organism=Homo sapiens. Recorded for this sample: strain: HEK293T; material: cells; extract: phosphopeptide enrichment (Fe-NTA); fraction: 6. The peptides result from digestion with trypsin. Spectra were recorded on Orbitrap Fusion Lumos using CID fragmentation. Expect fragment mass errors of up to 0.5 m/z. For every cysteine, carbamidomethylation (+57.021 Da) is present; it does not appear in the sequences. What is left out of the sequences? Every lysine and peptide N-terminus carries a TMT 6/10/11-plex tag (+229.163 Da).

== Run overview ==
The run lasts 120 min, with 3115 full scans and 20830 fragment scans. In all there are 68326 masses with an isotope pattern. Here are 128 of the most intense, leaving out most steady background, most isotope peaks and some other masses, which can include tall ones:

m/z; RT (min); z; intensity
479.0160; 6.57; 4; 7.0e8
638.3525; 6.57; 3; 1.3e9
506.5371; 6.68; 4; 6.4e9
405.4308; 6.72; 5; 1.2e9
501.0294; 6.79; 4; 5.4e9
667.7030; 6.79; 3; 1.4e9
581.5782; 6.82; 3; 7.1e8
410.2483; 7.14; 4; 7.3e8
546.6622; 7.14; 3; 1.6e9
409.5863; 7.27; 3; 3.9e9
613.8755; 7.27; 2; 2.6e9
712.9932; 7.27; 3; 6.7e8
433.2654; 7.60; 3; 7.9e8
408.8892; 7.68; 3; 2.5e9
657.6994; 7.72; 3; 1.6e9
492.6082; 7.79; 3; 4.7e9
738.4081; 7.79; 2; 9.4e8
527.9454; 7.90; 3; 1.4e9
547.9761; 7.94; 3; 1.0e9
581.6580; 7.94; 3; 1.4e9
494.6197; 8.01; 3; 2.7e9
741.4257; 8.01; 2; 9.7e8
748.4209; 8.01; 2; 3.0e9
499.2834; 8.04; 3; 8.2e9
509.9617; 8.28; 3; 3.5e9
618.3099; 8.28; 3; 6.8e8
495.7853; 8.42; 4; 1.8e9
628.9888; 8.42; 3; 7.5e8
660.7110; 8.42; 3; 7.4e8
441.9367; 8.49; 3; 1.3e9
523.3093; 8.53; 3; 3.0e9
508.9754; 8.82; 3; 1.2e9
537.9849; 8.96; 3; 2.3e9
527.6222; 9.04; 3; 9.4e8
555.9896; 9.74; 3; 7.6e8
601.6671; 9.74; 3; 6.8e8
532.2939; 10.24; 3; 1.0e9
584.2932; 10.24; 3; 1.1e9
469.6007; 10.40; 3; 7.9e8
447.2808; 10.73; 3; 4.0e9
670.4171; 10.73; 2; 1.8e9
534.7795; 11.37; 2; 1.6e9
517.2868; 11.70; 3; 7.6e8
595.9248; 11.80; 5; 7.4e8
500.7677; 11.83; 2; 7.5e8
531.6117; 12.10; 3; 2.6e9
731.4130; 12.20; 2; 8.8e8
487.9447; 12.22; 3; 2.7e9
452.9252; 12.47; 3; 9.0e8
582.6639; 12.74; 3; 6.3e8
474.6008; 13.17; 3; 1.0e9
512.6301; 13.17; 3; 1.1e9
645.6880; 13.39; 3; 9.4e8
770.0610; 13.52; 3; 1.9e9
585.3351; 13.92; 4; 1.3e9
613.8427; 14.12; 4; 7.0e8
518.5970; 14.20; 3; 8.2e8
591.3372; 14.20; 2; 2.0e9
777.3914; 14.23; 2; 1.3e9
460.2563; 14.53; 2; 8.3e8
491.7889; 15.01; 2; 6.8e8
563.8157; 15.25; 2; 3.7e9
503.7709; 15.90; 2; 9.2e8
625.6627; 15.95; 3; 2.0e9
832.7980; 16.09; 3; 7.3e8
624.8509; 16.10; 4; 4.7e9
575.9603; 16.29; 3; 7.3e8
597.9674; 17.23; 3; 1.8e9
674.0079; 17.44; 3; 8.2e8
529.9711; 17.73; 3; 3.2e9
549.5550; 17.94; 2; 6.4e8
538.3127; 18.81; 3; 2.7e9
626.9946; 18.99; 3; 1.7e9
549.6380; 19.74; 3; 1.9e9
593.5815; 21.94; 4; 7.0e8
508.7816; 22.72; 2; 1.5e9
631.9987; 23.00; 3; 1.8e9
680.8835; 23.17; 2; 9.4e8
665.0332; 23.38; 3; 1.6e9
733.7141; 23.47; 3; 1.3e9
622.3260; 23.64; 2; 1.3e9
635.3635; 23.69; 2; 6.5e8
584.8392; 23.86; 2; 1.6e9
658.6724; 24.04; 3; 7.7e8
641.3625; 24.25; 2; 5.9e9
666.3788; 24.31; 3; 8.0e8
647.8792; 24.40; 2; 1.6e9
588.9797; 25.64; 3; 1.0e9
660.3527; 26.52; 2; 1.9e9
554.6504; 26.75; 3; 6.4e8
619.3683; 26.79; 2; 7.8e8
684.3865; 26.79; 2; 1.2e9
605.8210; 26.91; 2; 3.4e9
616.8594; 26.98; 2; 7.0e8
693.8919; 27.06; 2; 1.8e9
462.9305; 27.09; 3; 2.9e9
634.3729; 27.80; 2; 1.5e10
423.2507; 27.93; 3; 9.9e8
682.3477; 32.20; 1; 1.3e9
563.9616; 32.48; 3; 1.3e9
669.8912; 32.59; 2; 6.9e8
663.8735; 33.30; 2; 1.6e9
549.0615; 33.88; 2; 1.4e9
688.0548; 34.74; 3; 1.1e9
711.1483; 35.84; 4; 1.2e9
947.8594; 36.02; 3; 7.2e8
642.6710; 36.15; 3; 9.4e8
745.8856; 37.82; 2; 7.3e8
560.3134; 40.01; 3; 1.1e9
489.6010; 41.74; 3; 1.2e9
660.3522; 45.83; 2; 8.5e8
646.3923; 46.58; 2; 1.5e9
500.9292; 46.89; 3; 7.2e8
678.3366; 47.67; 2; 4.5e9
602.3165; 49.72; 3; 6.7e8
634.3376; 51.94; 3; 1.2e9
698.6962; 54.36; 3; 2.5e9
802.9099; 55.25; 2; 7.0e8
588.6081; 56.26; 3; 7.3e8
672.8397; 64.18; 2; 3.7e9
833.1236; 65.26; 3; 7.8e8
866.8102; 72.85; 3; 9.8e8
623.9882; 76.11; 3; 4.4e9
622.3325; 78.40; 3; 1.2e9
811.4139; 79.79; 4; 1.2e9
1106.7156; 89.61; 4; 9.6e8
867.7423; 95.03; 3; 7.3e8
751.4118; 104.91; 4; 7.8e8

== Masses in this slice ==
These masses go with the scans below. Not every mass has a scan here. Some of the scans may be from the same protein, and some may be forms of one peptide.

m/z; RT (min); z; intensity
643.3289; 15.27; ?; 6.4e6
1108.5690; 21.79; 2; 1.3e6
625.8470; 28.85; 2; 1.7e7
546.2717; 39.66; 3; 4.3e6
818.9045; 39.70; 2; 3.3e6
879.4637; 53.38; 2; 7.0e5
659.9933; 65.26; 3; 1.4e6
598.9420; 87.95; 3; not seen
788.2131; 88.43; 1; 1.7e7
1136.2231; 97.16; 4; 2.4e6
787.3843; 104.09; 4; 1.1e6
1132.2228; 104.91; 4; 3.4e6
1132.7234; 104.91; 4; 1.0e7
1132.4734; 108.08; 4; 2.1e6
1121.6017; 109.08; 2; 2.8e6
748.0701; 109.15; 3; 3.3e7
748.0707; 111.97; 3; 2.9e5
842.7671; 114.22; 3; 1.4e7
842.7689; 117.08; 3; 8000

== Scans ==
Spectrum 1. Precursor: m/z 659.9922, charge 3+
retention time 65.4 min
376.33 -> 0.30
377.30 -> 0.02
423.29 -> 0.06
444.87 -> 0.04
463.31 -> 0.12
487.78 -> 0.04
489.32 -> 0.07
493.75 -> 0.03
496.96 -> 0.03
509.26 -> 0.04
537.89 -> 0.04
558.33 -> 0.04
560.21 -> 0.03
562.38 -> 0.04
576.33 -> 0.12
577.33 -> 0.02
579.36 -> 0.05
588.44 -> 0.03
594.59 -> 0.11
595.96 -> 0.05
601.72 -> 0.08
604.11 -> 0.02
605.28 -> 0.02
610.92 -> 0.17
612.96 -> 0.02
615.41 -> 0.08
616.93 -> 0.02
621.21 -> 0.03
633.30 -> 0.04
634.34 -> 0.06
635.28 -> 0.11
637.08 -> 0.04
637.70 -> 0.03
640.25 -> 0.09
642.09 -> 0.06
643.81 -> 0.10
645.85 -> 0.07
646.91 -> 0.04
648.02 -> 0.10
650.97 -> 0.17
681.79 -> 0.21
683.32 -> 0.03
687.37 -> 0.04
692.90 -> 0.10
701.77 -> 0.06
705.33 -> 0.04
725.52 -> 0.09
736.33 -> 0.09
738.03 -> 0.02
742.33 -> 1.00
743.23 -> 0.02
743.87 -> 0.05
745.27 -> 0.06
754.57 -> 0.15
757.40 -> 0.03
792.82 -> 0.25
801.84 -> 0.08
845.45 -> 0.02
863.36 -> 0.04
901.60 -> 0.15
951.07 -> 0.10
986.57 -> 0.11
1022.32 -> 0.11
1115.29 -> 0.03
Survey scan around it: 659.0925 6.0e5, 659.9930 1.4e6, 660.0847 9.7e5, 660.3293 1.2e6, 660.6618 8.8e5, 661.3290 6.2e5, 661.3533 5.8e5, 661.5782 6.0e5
Peak identities:
y1 +K 376.33
y2 +L 489.32
y3 +S 576.33
y4 +E 705.33
y7²⁺ +EGT 496.96
b7 986.57
b7²⁺ 493.75
y6-H2O 845.45
b7-H3PO4²⁺ 444.87
b8-H3PO4²⁺ 509.26
b9-H3PO4²⁺ 537.89
b10-H3PO4²⁺ 588.44
b11-H2O²⁺ 692.90
b12-H2O²⁺ 736.33
b13²⁺ or y13²⁺ 801.84
y3 M+1 577.33
Top hit: FAGS(ph)AGWEGTESLK
Confidence in the match: secure
Source protein: Protein Red (IK, Q13123)

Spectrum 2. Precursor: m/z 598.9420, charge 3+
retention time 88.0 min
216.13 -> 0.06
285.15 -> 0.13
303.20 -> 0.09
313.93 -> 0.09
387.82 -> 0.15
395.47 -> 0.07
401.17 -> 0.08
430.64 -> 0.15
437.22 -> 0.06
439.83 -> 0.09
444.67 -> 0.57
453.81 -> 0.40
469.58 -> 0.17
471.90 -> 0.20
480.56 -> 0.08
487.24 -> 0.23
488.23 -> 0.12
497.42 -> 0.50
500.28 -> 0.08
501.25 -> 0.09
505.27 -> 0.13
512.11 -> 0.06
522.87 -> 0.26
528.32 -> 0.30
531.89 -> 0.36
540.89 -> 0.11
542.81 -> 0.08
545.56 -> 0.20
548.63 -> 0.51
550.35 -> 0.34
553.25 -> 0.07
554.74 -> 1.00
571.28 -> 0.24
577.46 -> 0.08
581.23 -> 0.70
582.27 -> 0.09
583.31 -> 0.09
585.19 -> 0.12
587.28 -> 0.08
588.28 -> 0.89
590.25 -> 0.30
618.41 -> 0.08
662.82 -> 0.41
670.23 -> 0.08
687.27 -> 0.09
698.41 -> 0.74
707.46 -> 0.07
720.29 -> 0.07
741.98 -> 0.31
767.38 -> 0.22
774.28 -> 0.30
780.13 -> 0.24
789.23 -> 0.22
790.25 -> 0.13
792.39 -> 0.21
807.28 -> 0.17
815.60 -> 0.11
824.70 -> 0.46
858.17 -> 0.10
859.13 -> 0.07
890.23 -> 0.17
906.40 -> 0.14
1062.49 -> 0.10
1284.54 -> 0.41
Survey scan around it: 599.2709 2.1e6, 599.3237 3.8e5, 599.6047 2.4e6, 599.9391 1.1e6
Peak identities:
y6 670.23
y8 +GM 858.17
b3 +QLG 528.32
b11²⁺ 707.46
b12²⁺ +Y 789.23
b13²⁺ +A 824.70
b11-H2O²⁺ 698.41
b12-H2O²⁺ 780.13
b13-H2O²⁺ 815.60
a3 500.28
Top hit: QLGDFFGMSNSYAE
Confidence in the match: favoured
Source protein: Protein Red (IK, Q13123), if the peptide is right

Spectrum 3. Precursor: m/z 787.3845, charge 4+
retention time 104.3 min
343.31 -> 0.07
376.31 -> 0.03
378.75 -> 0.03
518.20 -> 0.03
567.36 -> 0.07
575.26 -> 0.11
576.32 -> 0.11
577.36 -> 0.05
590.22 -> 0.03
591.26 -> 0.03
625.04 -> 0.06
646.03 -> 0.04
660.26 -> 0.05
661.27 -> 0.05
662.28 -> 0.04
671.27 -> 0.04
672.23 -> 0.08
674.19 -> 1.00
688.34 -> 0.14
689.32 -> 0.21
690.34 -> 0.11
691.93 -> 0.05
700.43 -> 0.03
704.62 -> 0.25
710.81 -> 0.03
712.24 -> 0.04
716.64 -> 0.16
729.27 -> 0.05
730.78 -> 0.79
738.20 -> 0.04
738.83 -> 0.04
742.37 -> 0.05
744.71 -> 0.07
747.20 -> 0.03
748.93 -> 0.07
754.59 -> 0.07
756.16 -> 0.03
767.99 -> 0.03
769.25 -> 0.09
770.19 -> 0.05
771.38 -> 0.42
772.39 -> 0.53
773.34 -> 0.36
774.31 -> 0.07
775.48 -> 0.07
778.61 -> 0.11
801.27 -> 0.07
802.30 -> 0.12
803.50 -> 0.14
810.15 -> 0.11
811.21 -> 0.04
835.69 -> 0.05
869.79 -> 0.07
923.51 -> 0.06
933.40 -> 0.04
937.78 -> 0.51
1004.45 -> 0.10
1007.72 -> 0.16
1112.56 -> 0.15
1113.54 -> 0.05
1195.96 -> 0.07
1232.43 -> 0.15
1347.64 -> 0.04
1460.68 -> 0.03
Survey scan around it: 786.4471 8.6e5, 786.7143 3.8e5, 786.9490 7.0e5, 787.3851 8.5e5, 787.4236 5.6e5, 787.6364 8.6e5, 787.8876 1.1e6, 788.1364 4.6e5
Peak identities:
y6 810.15
y7 +L 923.51
y9²⁺ +PL 567.36
b1 +L 343.31
b9²⁺ 674.19
b12²⁺ +PII 835.69
b15²⁺ +DND 1007.72
b17²⁺ +PL 1112.56
y6-H3PO4 712.24
y14-H3PO4²⁺ 803.50
y12-H2O²⁺ or y12-NH3²⁺ 730.78
y6 M+1 811.21
Top hit: LHYTPPLQS(ph)PIIDNDPLLGQS(ph)PWR
Confidence in the match: uncertain
Alternative assignments: LHY(ph)TPPLQSPIIDNDPLLGQS(ph)PWR (outside chance); LHYT(ph)PPLQSPIIDNDPLLGQS(ph)PWR (outside chance)
Source protein: Protein lin-9 homolog (LIN9, Q5TKA1)

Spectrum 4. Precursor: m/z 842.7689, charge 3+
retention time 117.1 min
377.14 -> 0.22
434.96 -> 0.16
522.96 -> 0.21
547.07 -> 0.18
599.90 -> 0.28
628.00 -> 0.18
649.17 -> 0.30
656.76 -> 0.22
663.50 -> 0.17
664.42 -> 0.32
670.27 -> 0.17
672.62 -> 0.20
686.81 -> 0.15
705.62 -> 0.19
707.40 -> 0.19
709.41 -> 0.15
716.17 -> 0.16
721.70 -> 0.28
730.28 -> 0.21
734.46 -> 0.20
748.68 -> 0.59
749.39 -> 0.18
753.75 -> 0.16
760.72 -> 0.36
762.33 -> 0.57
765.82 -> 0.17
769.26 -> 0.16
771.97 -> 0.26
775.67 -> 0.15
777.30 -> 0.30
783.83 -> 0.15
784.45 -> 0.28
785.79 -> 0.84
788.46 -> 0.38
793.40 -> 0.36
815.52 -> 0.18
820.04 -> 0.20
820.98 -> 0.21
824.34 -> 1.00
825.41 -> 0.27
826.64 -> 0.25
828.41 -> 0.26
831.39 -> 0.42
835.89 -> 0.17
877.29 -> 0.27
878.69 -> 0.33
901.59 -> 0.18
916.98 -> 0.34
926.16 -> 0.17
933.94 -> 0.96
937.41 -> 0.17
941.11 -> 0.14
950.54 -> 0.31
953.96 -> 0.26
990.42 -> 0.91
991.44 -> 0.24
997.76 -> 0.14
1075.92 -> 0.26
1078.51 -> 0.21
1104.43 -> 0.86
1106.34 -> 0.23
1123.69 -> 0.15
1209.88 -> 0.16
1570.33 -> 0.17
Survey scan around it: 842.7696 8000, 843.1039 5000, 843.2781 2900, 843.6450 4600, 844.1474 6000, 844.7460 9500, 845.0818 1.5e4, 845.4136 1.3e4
Peak identities:
y3 +DSR 377.14
y5 +LG 547.07
b13²⁺ 784.45
b15²⁺ +DA 877.29
b16²⁺ +L 933.94
b17²⁺ +L 990.42
b19²⁺ +LG 1075.92
y19-H3PO4²⁺ 950.54
b13-H2O²⁺ 775.67
b14-H3PO4²⁺ 793.40
b15-H3PO4²⁺ 828.41
b12²⁺ or y15-H2O²⁺ 748.68
Top hit: VLSTS(ph)TDLEAAVADALLLGDSR
Confidence in the match: outside chance
Alternative assignments: VLS(ph)TSTDLEAAVADALLLGDSR (outside chance); VLSTST(ph)DLEAAVADALLLGDSR (outside chance); VLST(ph)STDLEAAVADALLLGDSR (outside chance)
Source protein: a variant or close relative of CLIP-associating protein 1 (CLASP1, Q7Z460), if the peptide is right

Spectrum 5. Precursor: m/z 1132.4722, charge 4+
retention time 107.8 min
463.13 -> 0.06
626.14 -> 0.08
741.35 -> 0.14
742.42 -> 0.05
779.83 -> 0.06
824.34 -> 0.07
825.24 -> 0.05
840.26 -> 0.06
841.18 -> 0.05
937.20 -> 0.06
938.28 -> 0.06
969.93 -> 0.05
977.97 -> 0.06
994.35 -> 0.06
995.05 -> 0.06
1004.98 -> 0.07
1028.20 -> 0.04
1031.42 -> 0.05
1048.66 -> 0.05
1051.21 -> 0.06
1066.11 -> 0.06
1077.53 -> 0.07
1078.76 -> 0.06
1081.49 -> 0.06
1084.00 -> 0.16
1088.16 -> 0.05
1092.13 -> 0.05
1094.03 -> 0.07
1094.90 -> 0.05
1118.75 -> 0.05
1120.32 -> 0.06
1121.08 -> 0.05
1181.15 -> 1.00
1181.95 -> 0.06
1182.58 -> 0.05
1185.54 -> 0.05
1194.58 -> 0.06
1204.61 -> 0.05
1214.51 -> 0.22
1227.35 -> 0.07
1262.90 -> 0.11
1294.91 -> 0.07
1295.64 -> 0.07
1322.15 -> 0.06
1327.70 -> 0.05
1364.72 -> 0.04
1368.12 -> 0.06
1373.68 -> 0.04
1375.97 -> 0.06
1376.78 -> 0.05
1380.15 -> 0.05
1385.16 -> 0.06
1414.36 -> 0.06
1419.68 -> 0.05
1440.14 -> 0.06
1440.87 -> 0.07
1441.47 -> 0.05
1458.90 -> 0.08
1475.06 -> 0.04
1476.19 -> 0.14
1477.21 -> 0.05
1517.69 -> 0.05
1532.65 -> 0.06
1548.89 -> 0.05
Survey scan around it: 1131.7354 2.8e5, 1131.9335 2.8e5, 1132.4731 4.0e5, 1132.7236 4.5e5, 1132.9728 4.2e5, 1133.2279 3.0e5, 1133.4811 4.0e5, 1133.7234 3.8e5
Peak identities:
y2 +SK 463.13
y3 +Y 626.14
y4 +D 741.35
y5 +V 840.26
b6 937.20
b7 +G 994.35
y4 M+1 742.42
Top hit: QLGDFFGMSNSYAECYPATMDDMAVDS(ph)DEEVDYSK as its M+1 isotope
Confidence in the match: outside chance
Alternative assignments: QLGDFFGMS(ph)NSYAECYPATMDDMAVDSDEEVDYSK as its M+1 isotope (outside chance); QLGDFFGMSNS(ph)YAECYPATMDDMAVDSDEEVDYSK as its M+1 isotope (outside chance); QLGDFFGMSNSYAECYPAT(ph)MDDMAVDSDEEVDYSK as its M+1 isotope (outside chance)
Source protein: Protein Red (IK, Q13123), if the peptide is right

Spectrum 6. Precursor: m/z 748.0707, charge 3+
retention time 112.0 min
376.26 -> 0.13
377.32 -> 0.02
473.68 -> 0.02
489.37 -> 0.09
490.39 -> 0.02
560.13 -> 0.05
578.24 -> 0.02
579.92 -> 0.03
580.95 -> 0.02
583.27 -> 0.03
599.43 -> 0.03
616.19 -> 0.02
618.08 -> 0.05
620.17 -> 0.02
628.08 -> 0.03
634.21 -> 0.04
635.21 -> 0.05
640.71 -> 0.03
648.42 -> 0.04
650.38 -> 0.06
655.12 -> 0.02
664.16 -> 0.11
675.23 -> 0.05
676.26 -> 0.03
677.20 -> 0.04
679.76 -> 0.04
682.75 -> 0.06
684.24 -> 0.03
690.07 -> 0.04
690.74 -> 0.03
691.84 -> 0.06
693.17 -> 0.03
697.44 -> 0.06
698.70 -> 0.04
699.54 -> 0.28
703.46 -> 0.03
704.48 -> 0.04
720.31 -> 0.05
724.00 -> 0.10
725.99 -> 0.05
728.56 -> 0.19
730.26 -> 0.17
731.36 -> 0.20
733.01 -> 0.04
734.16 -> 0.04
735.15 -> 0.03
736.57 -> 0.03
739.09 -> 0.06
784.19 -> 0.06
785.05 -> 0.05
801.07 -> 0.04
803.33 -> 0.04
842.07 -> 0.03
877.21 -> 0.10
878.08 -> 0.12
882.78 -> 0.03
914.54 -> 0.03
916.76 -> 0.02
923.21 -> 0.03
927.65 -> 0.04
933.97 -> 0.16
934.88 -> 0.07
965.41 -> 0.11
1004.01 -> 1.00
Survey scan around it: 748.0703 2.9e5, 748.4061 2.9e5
Peak identities:
y1 +K 376.26
y2 +L 489.37
b11²⁺ 699.54
b15²⁺ 877.21
b16²⁺ +L 933.97
y1 M+1 377.32
y2 M+1 490.39
Top hit: VLSTS(ph)TDLEAAVADALK
Confidence in the match: outside chance
Alternative assignments: VLS(ph)TSTDLEAAVADALK (outside chance); VLSTST(ph)DLEAAVADALK (outside chance); VLST(ph)STDLEAAVADALK (outside chance)
Source protein: CLIP-associating protein 1 (CLASP1, Q7Z460)

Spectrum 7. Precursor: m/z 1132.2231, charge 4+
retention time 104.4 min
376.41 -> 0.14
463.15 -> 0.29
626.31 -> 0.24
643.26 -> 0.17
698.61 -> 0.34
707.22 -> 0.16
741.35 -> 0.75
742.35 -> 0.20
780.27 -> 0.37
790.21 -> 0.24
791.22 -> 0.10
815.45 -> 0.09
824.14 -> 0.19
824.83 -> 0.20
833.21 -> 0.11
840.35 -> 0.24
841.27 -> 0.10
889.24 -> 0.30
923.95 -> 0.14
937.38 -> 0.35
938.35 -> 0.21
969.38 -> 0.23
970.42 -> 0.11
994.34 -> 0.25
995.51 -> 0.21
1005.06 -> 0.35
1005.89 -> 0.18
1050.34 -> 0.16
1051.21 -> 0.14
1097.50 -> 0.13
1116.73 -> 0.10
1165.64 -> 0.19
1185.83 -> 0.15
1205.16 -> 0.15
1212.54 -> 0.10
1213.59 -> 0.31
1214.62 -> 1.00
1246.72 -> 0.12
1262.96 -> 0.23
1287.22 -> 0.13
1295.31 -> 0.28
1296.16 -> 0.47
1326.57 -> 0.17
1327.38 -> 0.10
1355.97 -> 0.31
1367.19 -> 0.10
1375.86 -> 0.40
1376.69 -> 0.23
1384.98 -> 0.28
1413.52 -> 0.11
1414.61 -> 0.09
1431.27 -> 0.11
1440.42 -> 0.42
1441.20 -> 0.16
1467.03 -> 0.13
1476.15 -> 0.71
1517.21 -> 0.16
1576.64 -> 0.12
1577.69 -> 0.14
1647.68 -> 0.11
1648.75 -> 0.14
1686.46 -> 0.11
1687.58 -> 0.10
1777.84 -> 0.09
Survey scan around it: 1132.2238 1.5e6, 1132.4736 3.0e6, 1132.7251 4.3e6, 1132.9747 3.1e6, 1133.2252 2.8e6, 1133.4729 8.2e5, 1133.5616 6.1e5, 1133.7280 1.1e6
Peak identities:
y2 +SK 463.15
y3 +Y 626.31
y4 +D 741.35
y5 +V 840.35
y6 +E 969.38
y8 +DE 1213.59
y12²⁺ 833.21
y18²⁺ 1165.64
y20²⁺ +YP 1295.31
y21²⁺ +C 1375.86
y22²⁺ +E 1440.42
b4 643.26
b5 +F 790.21
b6 +F 937.38
b7 +G 994.34
b9 +MS 1212.54
b10 +N 1326.57
b11 +S 1413.52
b12 +Y 1576.64
b13 +A 1647.68
y20-H3PO4²⁺ 1246.72
a8 1097.50
y4 M+1 742.35
b5 M+1 791.22
y5 M+1 841.27
b6 M+1 938.35
y6 M+1 970.42
b10 M+1 1327.38
b11 M+1 1414.61
Top hit: QLGDFFGMSNSYAECYPATMDDMAVDS(ph)DEEVDYSK
Confidence in the match: probable
Alternative assignments: QLGDFFGMSNSYAECYPAT(ph)MDDMAVDSDEEVDYSK (outside chance)
Source protein: Protein Red (IK, Q13123)

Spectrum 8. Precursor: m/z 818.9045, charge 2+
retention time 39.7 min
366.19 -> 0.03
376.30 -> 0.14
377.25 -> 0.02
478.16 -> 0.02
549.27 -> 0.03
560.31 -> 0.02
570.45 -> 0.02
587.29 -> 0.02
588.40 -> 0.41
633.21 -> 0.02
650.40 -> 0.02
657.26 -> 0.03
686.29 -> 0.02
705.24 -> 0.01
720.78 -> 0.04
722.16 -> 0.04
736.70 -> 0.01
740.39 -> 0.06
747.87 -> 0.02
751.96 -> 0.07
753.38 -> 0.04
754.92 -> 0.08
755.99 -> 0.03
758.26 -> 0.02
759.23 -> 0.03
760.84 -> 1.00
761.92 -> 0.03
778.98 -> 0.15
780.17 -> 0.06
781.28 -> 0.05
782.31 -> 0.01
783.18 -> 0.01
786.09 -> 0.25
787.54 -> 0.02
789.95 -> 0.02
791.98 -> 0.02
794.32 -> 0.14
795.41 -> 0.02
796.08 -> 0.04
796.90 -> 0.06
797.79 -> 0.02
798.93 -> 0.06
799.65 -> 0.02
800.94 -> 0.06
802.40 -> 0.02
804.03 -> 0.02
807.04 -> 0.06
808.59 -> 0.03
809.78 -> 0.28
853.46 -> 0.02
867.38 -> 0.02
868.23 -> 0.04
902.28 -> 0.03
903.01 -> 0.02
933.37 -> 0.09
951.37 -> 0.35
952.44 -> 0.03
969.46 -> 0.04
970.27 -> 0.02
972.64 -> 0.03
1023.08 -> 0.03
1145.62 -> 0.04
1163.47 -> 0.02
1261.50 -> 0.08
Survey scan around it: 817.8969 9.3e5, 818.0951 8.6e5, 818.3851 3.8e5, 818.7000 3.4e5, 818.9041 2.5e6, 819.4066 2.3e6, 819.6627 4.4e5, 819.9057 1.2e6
Peak identities:
y1 +K 376.30
y3 +PD 588.40
b3 +FTA 549.27
b4 +T 650.40
b9 1261.50
y5-H3PO4 758.26
y6-H2O 969.46
b7-H3PO4 951.37
b9-H3PO4 1163.47
a5 753.38
p-H2O²⁺ 809.78
b7-H3PO4 M+1 952.44
y6-H2O M+1 970.27
Top hit: FTATMST(ph)PDK
Confidence in the match: probable
Alternative assignments: FTATMS(ph)TPDK (outside chance)
Source protein: Protein lin-9 homolog (LIN9, Q5TKA1)

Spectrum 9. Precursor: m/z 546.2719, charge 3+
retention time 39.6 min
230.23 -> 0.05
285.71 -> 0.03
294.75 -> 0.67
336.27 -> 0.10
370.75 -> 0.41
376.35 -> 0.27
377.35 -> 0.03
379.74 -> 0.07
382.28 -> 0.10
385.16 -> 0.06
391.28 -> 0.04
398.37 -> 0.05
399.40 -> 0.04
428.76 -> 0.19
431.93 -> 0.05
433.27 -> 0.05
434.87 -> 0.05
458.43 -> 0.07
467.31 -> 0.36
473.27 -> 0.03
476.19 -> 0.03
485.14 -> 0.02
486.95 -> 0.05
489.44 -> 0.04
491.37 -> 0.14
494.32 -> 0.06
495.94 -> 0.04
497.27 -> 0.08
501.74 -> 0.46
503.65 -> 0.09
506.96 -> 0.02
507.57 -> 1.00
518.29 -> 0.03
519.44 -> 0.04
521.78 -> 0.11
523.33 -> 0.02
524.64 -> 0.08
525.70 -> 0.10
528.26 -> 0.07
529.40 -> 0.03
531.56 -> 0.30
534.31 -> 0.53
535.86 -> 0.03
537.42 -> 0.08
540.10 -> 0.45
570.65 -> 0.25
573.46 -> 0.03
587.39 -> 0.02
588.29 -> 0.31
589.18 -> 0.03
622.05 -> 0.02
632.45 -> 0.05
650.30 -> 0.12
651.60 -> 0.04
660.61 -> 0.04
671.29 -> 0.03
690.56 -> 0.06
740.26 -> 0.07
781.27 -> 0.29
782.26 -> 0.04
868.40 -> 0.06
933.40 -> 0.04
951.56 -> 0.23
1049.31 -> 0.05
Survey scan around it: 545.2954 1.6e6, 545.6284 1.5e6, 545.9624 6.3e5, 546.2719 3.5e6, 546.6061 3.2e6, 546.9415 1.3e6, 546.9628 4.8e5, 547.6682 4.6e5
The same neutral mass as scan 8, in a different charge state and at about the same time. Shared peaks include that scan's b4, y1 and y3.
Peak identities:
y1 +K 376.35
y2 +D 491.37
y3 +P 588.29
y3²⁺ 294.75
y5²⁺ +ST(ph) 428.76
y6²⁺ +M 494.32
b4 650.30
b5 +M 781.27
b5²⁺ 391.28
b6 +S 868.40
b6²⁺ 434.87
b7 +T(ph) 1049.31
b7²⁺ 525.70
y2-H2O 473.27
y4-H3PO4 671.29
y4-H3PO4²⁺ 336.27
y5-H3PO4²⁺ 379.74
y7-H3PO4²⁺ 495.94
y8-H3PO4²⁺ 531.56
b5-H2O²⁺ 382.28
b7-H3PO4 951.56
b7-H3PO4²⁺ 476.19
p-H2O³⁺ 540.10
y3 M+1 589.18
b5 M+1 782.26
Top hit: FTATMST(ph)PDK
Confidence in the match: secure
Source protein: Protein lin-9 homolog (LIN9, Q5TKA1)

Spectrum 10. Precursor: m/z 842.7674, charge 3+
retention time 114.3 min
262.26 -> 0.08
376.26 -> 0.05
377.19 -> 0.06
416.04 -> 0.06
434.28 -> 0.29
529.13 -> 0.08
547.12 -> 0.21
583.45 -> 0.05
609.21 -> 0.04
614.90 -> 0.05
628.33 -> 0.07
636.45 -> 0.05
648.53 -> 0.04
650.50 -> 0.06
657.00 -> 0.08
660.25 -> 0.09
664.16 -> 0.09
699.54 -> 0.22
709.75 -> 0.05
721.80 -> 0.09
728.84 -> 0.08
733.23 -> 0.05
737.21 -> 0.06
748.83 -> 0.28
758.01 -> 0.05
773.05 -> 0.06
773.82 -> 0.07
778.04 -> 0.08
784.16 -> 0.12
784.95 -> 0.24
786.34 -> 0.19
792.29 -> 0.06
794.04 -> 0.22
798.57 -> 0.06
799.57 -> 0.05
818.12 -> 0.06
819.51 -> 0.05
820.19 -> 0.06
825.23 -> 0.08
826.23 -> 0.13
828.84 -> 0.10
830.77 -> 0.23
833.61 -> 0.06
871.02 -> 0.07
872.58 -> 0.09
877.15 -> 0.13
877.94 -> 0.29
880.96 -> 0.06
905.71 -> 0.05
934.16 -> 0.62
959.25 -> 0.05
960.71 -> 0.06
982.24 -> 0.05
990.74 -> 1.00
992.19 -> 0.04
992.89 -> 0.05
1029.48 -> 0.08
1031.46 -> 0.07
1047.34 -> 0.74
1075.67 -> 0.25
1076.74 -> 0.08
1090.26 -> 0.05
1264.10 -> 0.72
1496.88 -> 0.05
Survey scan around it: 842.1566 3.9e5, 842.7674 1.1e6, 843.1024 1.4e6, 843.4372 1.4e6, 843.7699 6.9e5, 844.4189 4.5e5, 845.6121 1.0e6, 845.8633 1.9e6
Peak identities:
y2 +SR 262.26
y3 +D 377.19
y4 +G 434.28
y5 +L 547.12
y6 +L 660.25
y13²⁺ 636.45
b3 +VLS(ph) 609.21
b11²⁺ 699.54
b13²⁺ +VA 784.16
b15²⁺ +DA 877.15
b16²⁺ +L 934.16
b17²⁺ +L 990.74
b18²⁺ +L 1047.34
b19²⁺ +G 1075.67
y4-H2O 416.04
y5-H2O 529.13
b11-H3PO4²⁺ 650.50
b15-H3PO4²⁺ 828.84
Top hit: VLS(ph)TSTDLEAAVADALLLGDSR
Confidence in the match: outside chance
Alternative assignments: VLSTS(ph)TDLEAAVADALLLGDSR (outside chance); VLSTST(ph)DLEAAVADALLLGDSR (outside chance); VLST(ph)STDLEAAVADALLLGDSR (outside chance)
Source protein: a variant or close relative of CLIP-associating protein 1 (CLASP1, Q7Z460)

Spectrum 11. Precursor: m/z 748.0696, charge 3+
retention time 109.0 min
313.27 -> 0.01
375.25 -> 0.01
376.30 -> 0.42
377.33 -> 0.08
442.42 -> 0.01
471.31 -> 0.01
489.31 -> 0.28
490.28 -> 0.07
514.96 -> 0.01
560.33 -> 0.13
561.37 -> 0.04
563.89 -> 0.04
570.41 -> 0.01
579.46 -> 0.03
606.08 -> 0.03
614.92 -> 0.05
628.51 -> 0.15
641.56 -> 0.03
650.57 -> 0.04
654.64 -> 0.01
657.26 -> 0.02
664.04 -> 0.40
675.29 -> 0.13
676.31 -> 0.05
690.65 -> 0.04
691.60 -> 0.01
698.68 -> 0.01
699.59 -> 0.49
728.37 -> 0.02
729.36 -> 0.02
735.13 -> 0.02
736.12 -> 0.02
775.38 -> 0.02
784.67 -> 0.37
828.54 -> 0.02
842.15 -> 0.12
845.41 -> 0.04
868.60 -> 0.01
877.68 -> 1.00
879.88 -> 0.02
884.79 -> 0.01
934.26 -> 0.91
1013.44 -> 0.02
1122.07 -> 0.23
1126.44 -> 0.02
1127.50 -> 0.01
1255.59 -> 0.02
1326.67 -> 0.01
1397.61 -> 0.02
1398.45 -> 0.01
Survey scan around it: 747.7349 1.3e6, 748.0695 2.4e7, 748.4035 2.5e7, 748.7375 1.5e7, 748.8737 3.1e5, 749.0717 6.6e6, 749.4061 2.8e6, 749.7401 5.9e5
Peak identities:
y1 +K 376.30
y2 +L 489.31
y3 +A 560.33
y4 +D 675.29
y6 +VA 845.41
b7 1013.44
b8²⁺ +L 563.89
b9 +E 1255.59
b9²⁺ 628.51
b10²⁺ +A 664.04
b11 +A 1397.61
b11²⁺ 699.59
b13²⁺ +VA 784.67
b14²⁺ +D 842.15
b15²⁺ +A 877.68
b16²⁺ +L 934.26
y5-H2O 728.37
b9-H3PO4²⁺ 579.46
b10-H3PO4²⁺ 614.92
b11-H3PO4²⁺ 650.57
y1 M+1 377.33
y2 M+1 490.28
y3 M+1 561.37
y4 M+1 676.31
b11 M+1 1398.45
Top hit: VLSTS(ph)TDLEAAVADALK
Confidence in the match: outside chance
Alternative assignments: VLS(ph)TSTDLEAAVADALK (outside chance); VLST(ph)STDLEAAVADALK (outside chance); VLSTST(ph)DLEAAVADALK (outside chance)
Source protein: CLIP-associating protein 1 (CLASP1, Q7Z460)

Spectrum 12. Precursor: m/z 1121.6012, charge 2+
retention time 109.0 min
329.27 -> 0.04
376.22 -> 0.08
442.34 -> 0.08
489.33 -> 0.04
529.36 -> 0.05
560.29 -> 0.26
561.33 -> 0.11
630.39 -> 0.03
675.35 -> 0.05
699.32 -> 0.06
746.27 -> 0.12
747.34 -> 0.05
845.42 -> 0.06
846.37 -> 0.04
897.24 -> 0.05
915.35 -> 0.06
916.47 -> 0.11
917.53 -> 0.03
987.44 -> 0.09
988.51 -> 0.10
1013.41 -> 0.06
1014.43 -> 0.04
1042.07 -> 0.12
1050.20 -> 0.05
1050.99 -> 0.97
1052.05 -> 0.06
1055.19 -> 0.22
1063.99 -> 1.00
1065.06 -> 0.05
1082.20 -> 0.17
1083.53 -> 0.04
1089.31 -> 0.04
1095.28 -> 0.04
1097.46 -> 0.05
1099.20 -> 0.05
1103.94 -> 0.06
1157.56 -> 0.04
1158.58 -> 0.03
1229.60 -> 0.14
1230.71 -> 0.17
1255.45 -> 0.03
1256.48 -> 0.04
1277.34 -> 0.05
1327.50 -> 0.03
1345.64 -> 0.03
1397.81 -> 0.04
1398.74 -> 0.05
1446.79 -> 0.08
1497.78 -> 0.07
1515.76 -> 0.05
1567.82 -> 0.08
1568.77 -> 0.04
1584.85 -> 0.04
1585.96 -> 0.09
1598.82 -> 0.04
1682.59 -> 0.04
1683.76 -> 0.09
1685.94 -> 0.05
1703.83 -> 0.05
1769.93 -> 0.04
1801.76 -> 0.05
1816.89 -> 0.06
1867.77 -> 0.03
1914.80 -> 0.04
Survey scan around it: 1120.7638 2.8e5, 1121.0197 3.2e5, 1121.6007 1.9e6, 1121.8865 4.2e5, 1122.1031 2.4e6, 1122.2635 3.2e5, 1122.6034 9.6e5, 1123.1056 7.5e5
Peak identities:
y1 +K 376.22
y2 +L 489.33
y3 +A 560.29
y4 +D 675.35
y5 +A 746.27
y6 +V 845.42
y7 +A 916.47
y8 +A 987.44
y10 +LE 1229.60
b1 +V 329.27
b2 +L 442.34
b3 +S 529.36
b4 +T 630.39
b7 +S(ph)TD 1013.41
b9 +LE 1255.45
b13 1567.82
b14 +D 1682.59
b5-H3PO4 699.32
b7-H3PO4 915.35
b9-H3PO4 1157.56
b12-H3PO4 1398.74
b14-H3PO4 1584.85
y3 M+1 561.33
y5 M+1 747.34
y7 M+1 917.53
b7 M+1 1014.43
b9-H3PO4 M+1 1158.58
b13 M+1 1568.77
Top hit: VLSTS(ph)TDLEAAVADALK
Confidence in the match: favoured
Alternative assignments: VLSTST(ph)DLEAAVADALK (outside chance); VLST(ph)STDLEAAVADALK (outside chance)
Source protein: CLIP-associating protein 1 (CLASP1, Q7Z460)

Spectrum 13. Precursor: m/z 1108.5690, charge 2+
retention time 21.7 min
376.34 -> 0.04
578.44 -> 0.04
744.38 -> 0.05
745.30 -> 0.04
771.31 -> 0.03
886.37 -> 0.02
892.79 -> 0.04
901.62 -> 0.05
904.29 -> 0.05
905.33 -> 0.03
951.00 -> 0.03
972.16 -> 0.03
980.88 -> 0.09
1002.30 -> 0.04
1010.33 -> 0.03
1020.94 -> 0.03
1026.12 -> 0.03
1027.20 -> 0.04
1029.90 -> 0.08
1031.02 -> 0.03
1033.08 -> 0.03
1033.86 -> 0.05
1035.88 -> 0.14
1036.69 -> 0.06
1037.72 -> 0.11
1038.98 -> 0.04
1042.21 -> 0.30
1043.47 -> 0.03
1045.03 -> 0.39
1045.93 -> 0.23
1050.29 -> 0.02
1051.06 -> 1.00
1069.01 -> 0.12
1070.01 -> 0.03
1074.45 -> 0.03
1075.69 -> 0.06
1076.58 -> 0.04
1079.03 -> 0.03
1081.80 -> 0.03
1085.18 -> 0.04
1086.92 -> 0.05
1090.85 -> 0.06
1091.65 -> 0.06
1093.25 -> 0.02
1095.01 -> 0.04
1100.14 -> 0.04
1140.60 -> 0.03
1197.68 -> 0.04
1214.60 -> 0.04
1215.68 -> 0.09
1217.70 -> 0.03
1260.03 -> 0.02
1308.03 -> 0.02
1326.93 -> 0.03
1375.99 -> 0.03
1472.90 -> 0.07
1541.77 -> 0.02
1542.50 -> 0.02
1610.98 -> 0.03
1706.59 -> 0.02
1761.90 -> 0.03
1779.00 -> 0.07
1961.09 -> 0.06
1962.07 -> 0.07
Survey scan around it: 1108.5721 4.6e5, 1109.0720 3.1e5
Peak identities:
y5 744.38
y9 1214.60
b4 578.44
b7 +S(ph)QE 1002.30
y9-NH3 1197.68
y15-H3PO4²⁺ 901.62
b7-H3PO4 904.29
a12 1541.77
b7-H3PO4 M+1 905.33
Top hit: SSSSS(ph)QESLNRPLSAK
Confidence in the match: uncertain
Alternative assignments: SS(ph)SSSQESLNRPLSAK (outside chance); SSS(ph)SSQESLNRPLSAK (outside chance); SSSS(ph)SQESLNRPLSAK (outside chance)
Source protein: CLIP-associating protein 1 (CLASP1, Q7Z460)

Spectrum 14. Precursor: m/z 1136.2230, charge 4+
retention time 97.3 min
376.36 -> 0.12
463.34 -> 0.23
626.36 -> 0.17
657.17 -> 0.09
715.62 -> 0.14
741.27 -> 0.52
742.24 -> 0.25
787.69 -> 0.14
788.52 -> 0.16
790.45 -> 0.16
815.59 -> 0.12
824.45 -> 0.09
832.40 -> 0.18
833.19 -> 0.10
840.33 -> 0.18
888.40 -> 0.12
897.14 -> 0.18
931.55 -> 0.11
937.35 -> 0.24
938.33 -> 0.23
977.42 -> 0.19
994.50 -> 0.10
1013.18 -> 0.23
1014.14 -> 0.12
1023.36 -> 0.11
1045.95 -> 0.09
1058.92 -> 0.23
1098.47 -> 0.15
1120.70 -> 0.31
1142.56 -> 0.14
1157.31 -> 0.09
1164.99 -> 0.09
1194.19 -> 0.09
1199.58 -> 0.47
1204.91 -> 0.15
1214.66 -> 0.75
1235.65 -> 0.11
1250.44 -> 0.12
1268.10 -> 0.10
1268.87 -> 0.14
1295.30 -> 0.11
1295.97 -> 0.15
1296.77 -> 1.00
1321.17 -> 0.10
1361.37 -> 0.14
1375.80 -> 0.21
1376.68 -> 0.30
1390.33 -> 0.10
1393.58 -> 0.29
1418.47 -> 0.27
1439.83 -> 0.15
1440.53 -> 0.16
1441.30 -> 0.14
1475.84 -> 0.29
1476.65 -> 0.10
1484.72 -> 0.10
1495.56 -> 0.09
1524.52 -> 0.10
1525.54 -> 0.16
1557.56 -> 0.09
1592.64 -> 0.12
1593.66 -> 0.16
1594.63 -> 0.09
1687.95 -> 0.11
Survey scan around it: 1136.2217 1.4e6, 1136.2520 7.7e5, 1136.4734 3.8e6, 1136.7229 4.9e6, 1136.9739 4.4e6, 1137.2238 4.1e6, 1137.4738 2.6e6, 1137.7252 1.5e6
Against scan 7, this peptide measures about 16.00 Da heavier. Shared peaks include scan 7's b6, b7, y2, y3, y4, y5, y21²⁺ and y22²⁺. Shifted by that mass: that scan's b12 to 1592.64.
Peak identities:
y1 +K 376.36
y2 +S 463.34
y3 +Y 626.36
y4 +D 741.27
y5 +V 840.33
y7 +EE 1098.47
y10 +DS(ph)D 1495.56
y20²⁺ 1295.97
y21²⁺ +C 1375.80
y22²⁺ +E 1440.53
y23²⁺ +A 1475.84
y24²⁺ +Y 1557.56
b5 790.45
b6 +F 937.35
b7 +G 994.50
b12 1592.64
b18²⁺ 1142.56
b25²⁺ 1524.52
b7-NH3 977.42
y4 M+1 742.24
Top hit: QLGDFFGM(ox)SNSYAECYPATMDDMAVDS(ph)DEEVDYSK
Confidence in the match: favoured
Alternative assignments: QLGDFFGMSNSYAECYPATMDDM(ox)AVDS(ph)DEEVDYSK (outside chance); QLGDFFGMSNSYAECYPATM(ox)DDMAVDS(ph)DEEVDYSK (outside chance)
Source protein: Protein Red (IK, Q13123)

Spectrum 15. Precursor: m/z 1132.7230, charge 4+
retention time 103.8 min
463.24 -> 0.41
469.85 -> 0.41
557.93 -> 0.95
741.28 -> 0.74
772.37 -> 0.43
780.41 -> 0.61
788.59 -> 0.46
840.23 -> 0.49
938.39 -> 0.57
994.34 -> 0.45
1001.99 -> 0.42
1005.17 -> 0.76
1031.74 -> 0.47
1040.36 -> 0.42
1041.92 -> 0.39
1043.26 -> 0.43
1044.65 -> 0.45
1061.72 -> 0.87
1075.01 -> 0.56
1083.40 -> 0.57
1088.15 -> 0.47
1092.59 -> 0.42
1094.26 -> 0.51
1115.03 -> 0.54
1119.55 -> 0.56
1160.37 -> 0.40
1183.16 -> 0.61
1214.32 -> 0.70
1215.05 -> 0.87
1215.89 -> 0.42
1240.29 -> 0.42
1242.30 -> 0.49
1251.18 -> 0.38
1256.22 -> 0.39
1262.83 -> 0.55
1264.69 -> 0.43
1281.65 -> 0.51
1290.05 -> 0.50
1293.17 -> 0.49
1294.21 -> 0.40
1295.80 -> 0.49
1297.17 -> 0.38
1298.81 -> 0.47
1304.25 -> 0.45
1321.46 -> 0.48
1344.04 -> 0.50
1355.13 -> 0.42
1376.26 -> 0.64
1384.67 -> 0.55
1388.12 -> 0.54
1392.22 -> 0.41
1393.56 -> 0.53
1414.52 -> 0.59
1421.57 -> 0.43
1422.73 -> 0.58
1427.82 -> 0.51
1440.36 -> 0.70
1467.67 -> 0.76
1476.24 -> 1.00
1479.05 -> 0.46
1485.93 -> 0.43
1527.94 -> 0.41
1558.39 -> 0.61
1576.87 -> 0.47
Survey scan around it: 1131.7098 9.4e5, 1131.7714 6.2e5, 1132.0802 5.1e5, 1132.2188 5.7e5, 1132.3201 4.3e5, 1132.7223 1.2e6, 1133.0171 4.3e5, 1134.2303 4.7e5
Peak identities:
y2 +SK 463.24
y4 +DY 741.28
y5 +V 840.23
y19²⁺ 1214.32
y20²⁺ +Y 1295.80
y22²⁺ +EC 1440.36
b12 1576.87
Top hit: QLGDFFGMSNSYAECYPATMDDMAVDS(ph)DEEVDYSK as its M+2 isotope
Confidence in the match: outside chance
Alternative assignments: QLGDFFGMSNS(ph)YAECYPATMDDMAVDSDEEVDYSK as its M+2 isotope (outside chance); QLGDFFGMS(ph)NSYAECYPATMDDMAVDSDEEVDYSK as its M+2 isotope (outside chance); QLGDFFGMSNSYAECYPAT(ph)MDDMAVDSDEEVDYSK as its M+2 isotope (outside chance)
Source protein: Protein Red (IK, Q13123), if the peptide is right

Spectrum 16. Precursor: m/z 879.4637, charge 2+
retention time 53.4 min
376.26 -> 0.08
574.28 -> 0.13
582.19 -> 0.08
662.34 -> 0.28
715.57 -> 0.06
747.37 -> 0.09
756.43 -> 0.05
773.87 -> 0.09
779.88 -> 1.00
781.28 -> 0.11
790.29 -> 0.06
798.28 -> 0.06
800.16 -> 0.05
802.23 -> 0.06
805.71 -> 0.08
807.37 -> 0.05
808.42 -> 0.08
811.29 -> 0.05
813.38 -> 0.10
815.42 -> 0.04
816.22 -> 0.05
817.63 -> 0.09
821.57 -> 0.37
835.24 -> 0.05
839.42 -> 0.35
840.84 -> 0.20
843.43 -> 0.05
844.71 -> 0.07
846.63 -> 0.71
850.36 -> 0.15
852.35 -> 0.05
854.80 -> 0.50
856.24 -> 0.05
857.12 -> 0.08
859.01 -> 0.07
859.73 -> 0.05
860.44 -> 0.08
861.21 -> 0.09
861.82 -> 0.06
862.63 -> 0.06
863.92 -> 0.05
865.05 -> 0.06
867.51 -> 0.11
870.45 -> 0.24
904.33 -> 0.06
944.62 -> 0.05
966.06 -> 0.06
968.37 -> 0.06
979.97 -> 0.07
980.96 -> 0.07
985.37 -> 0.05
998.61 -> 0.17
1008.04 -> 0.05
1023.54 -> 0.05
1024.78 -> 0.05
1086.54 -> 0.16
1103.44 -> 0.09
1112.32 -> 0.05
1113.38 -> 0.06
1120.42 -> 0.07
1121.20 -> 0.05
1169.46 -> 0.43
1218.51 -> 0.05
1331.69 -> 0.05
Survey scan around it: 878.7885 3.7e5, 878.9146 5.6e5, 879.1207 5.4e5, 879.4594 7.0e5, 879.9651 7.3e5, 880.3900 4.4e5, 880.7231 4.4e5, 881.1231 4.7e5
Peak identities:
y1 +K 376.26
y3 +PT 574.28
y5 +LS(ph) 854.80
y6 +N 968.37
b4 662.34
b5 +Q 790.29
b6 +N 904.33
y5-H3PO4 756.43
y7-H3PO4 998.61
b8-H3PO4 1086.54
Top hit: GFIDQNLS(ph)PTK
Confidence in the match: secure
Source protein: Transcription factor Dp-2 (TFDP2, Q14188)

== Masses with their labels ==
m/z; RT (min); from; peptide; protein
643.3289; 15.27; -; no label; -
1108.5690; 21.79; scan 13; SSSSS(ph)QESLNRPLSAK (site uncertain); CLASP1
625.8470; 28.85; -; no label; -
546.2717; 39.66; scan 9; FTATMST(ph)PDK; LIN9
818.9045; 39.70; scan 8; FTATMST(ph)PDK (site uncertain); LIN9
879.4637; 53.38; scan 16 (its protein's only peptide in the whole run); GFIDQNLS(ph)PTK; TFDP2 (rests on one peptide)
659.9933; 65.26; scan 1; FAGS(ph)AGWEGTESLK; IK
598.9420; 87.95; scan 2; QLGDFFGMSNSYAE (uncertain); IK, if the peptide is right
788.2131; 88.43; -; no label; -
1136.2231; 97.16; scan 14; QLGDFFGM(ox)SNSYAECYPATMDDMAVDS(ph)DEEVDYSK (site uncertain); IK
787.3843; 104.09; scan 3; LHYTPPLQS(ph)PIIDNDPLLGQS(ph)PWR (site uncertain); LIN9
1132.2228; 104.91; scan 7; QLGDFFGMSNSYAECYPATMDDMAVDS(ph)DEEVDYSK (site uncertain); IK
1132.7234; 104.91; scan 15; QLGDFFGMSNSYAECYPATMDDMAVDS(ph)DEEVDYSK as its M+2 isotope (only a guess); IK, if the peptide is right
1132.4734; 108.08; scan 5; QLGDFFGMSNSYAECYPATMDDMAVDS(ph)DEEVDYSK as its M+1 isotope (only a guess); IK, if the peptide is right
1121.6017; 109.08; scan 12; VLSTS(ph)TDLEAAVADALK (site uncertain); CLASP1
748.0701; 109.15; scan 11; VLSTS(ph)TDLEAAVADALK (site uncertain); CLASP1
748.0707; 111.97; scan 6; VLSTS(ph)TDLEAAVADALK (site uncertain); CLASP1
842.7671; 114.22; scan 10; VLS(ph)TSTDLEAAVADALLLGDSR (site uncertain); a variant or close relative of CLASP1
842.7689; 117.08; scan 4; VLSTS(ph)TDLEAAVADALLLGDSR (only a guess); a variant or close relative of CLASP1, if the peptide is right

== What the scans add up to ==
- Scans 1, 7 and 14: 2 peptides of Protein Red (IK, Q13123). These scans cover residues 414-427 and 434-468 of its 557 residues. Scans 2, 5 and 15 may belong here too.
- Scans 3, 8 and 9: 2 peptides of Protein lin-9 homolog (LIN9, Q5TKA1). These scans cover residues 90-99 and 301-324 of its 542 residues.
- Scans 6, 10, 11, 12 and 13: 3 peptides of CLIP-associating protein 1 (CLASP1, Q7Z460) or of its close relatives. Scan 4 may belong here too.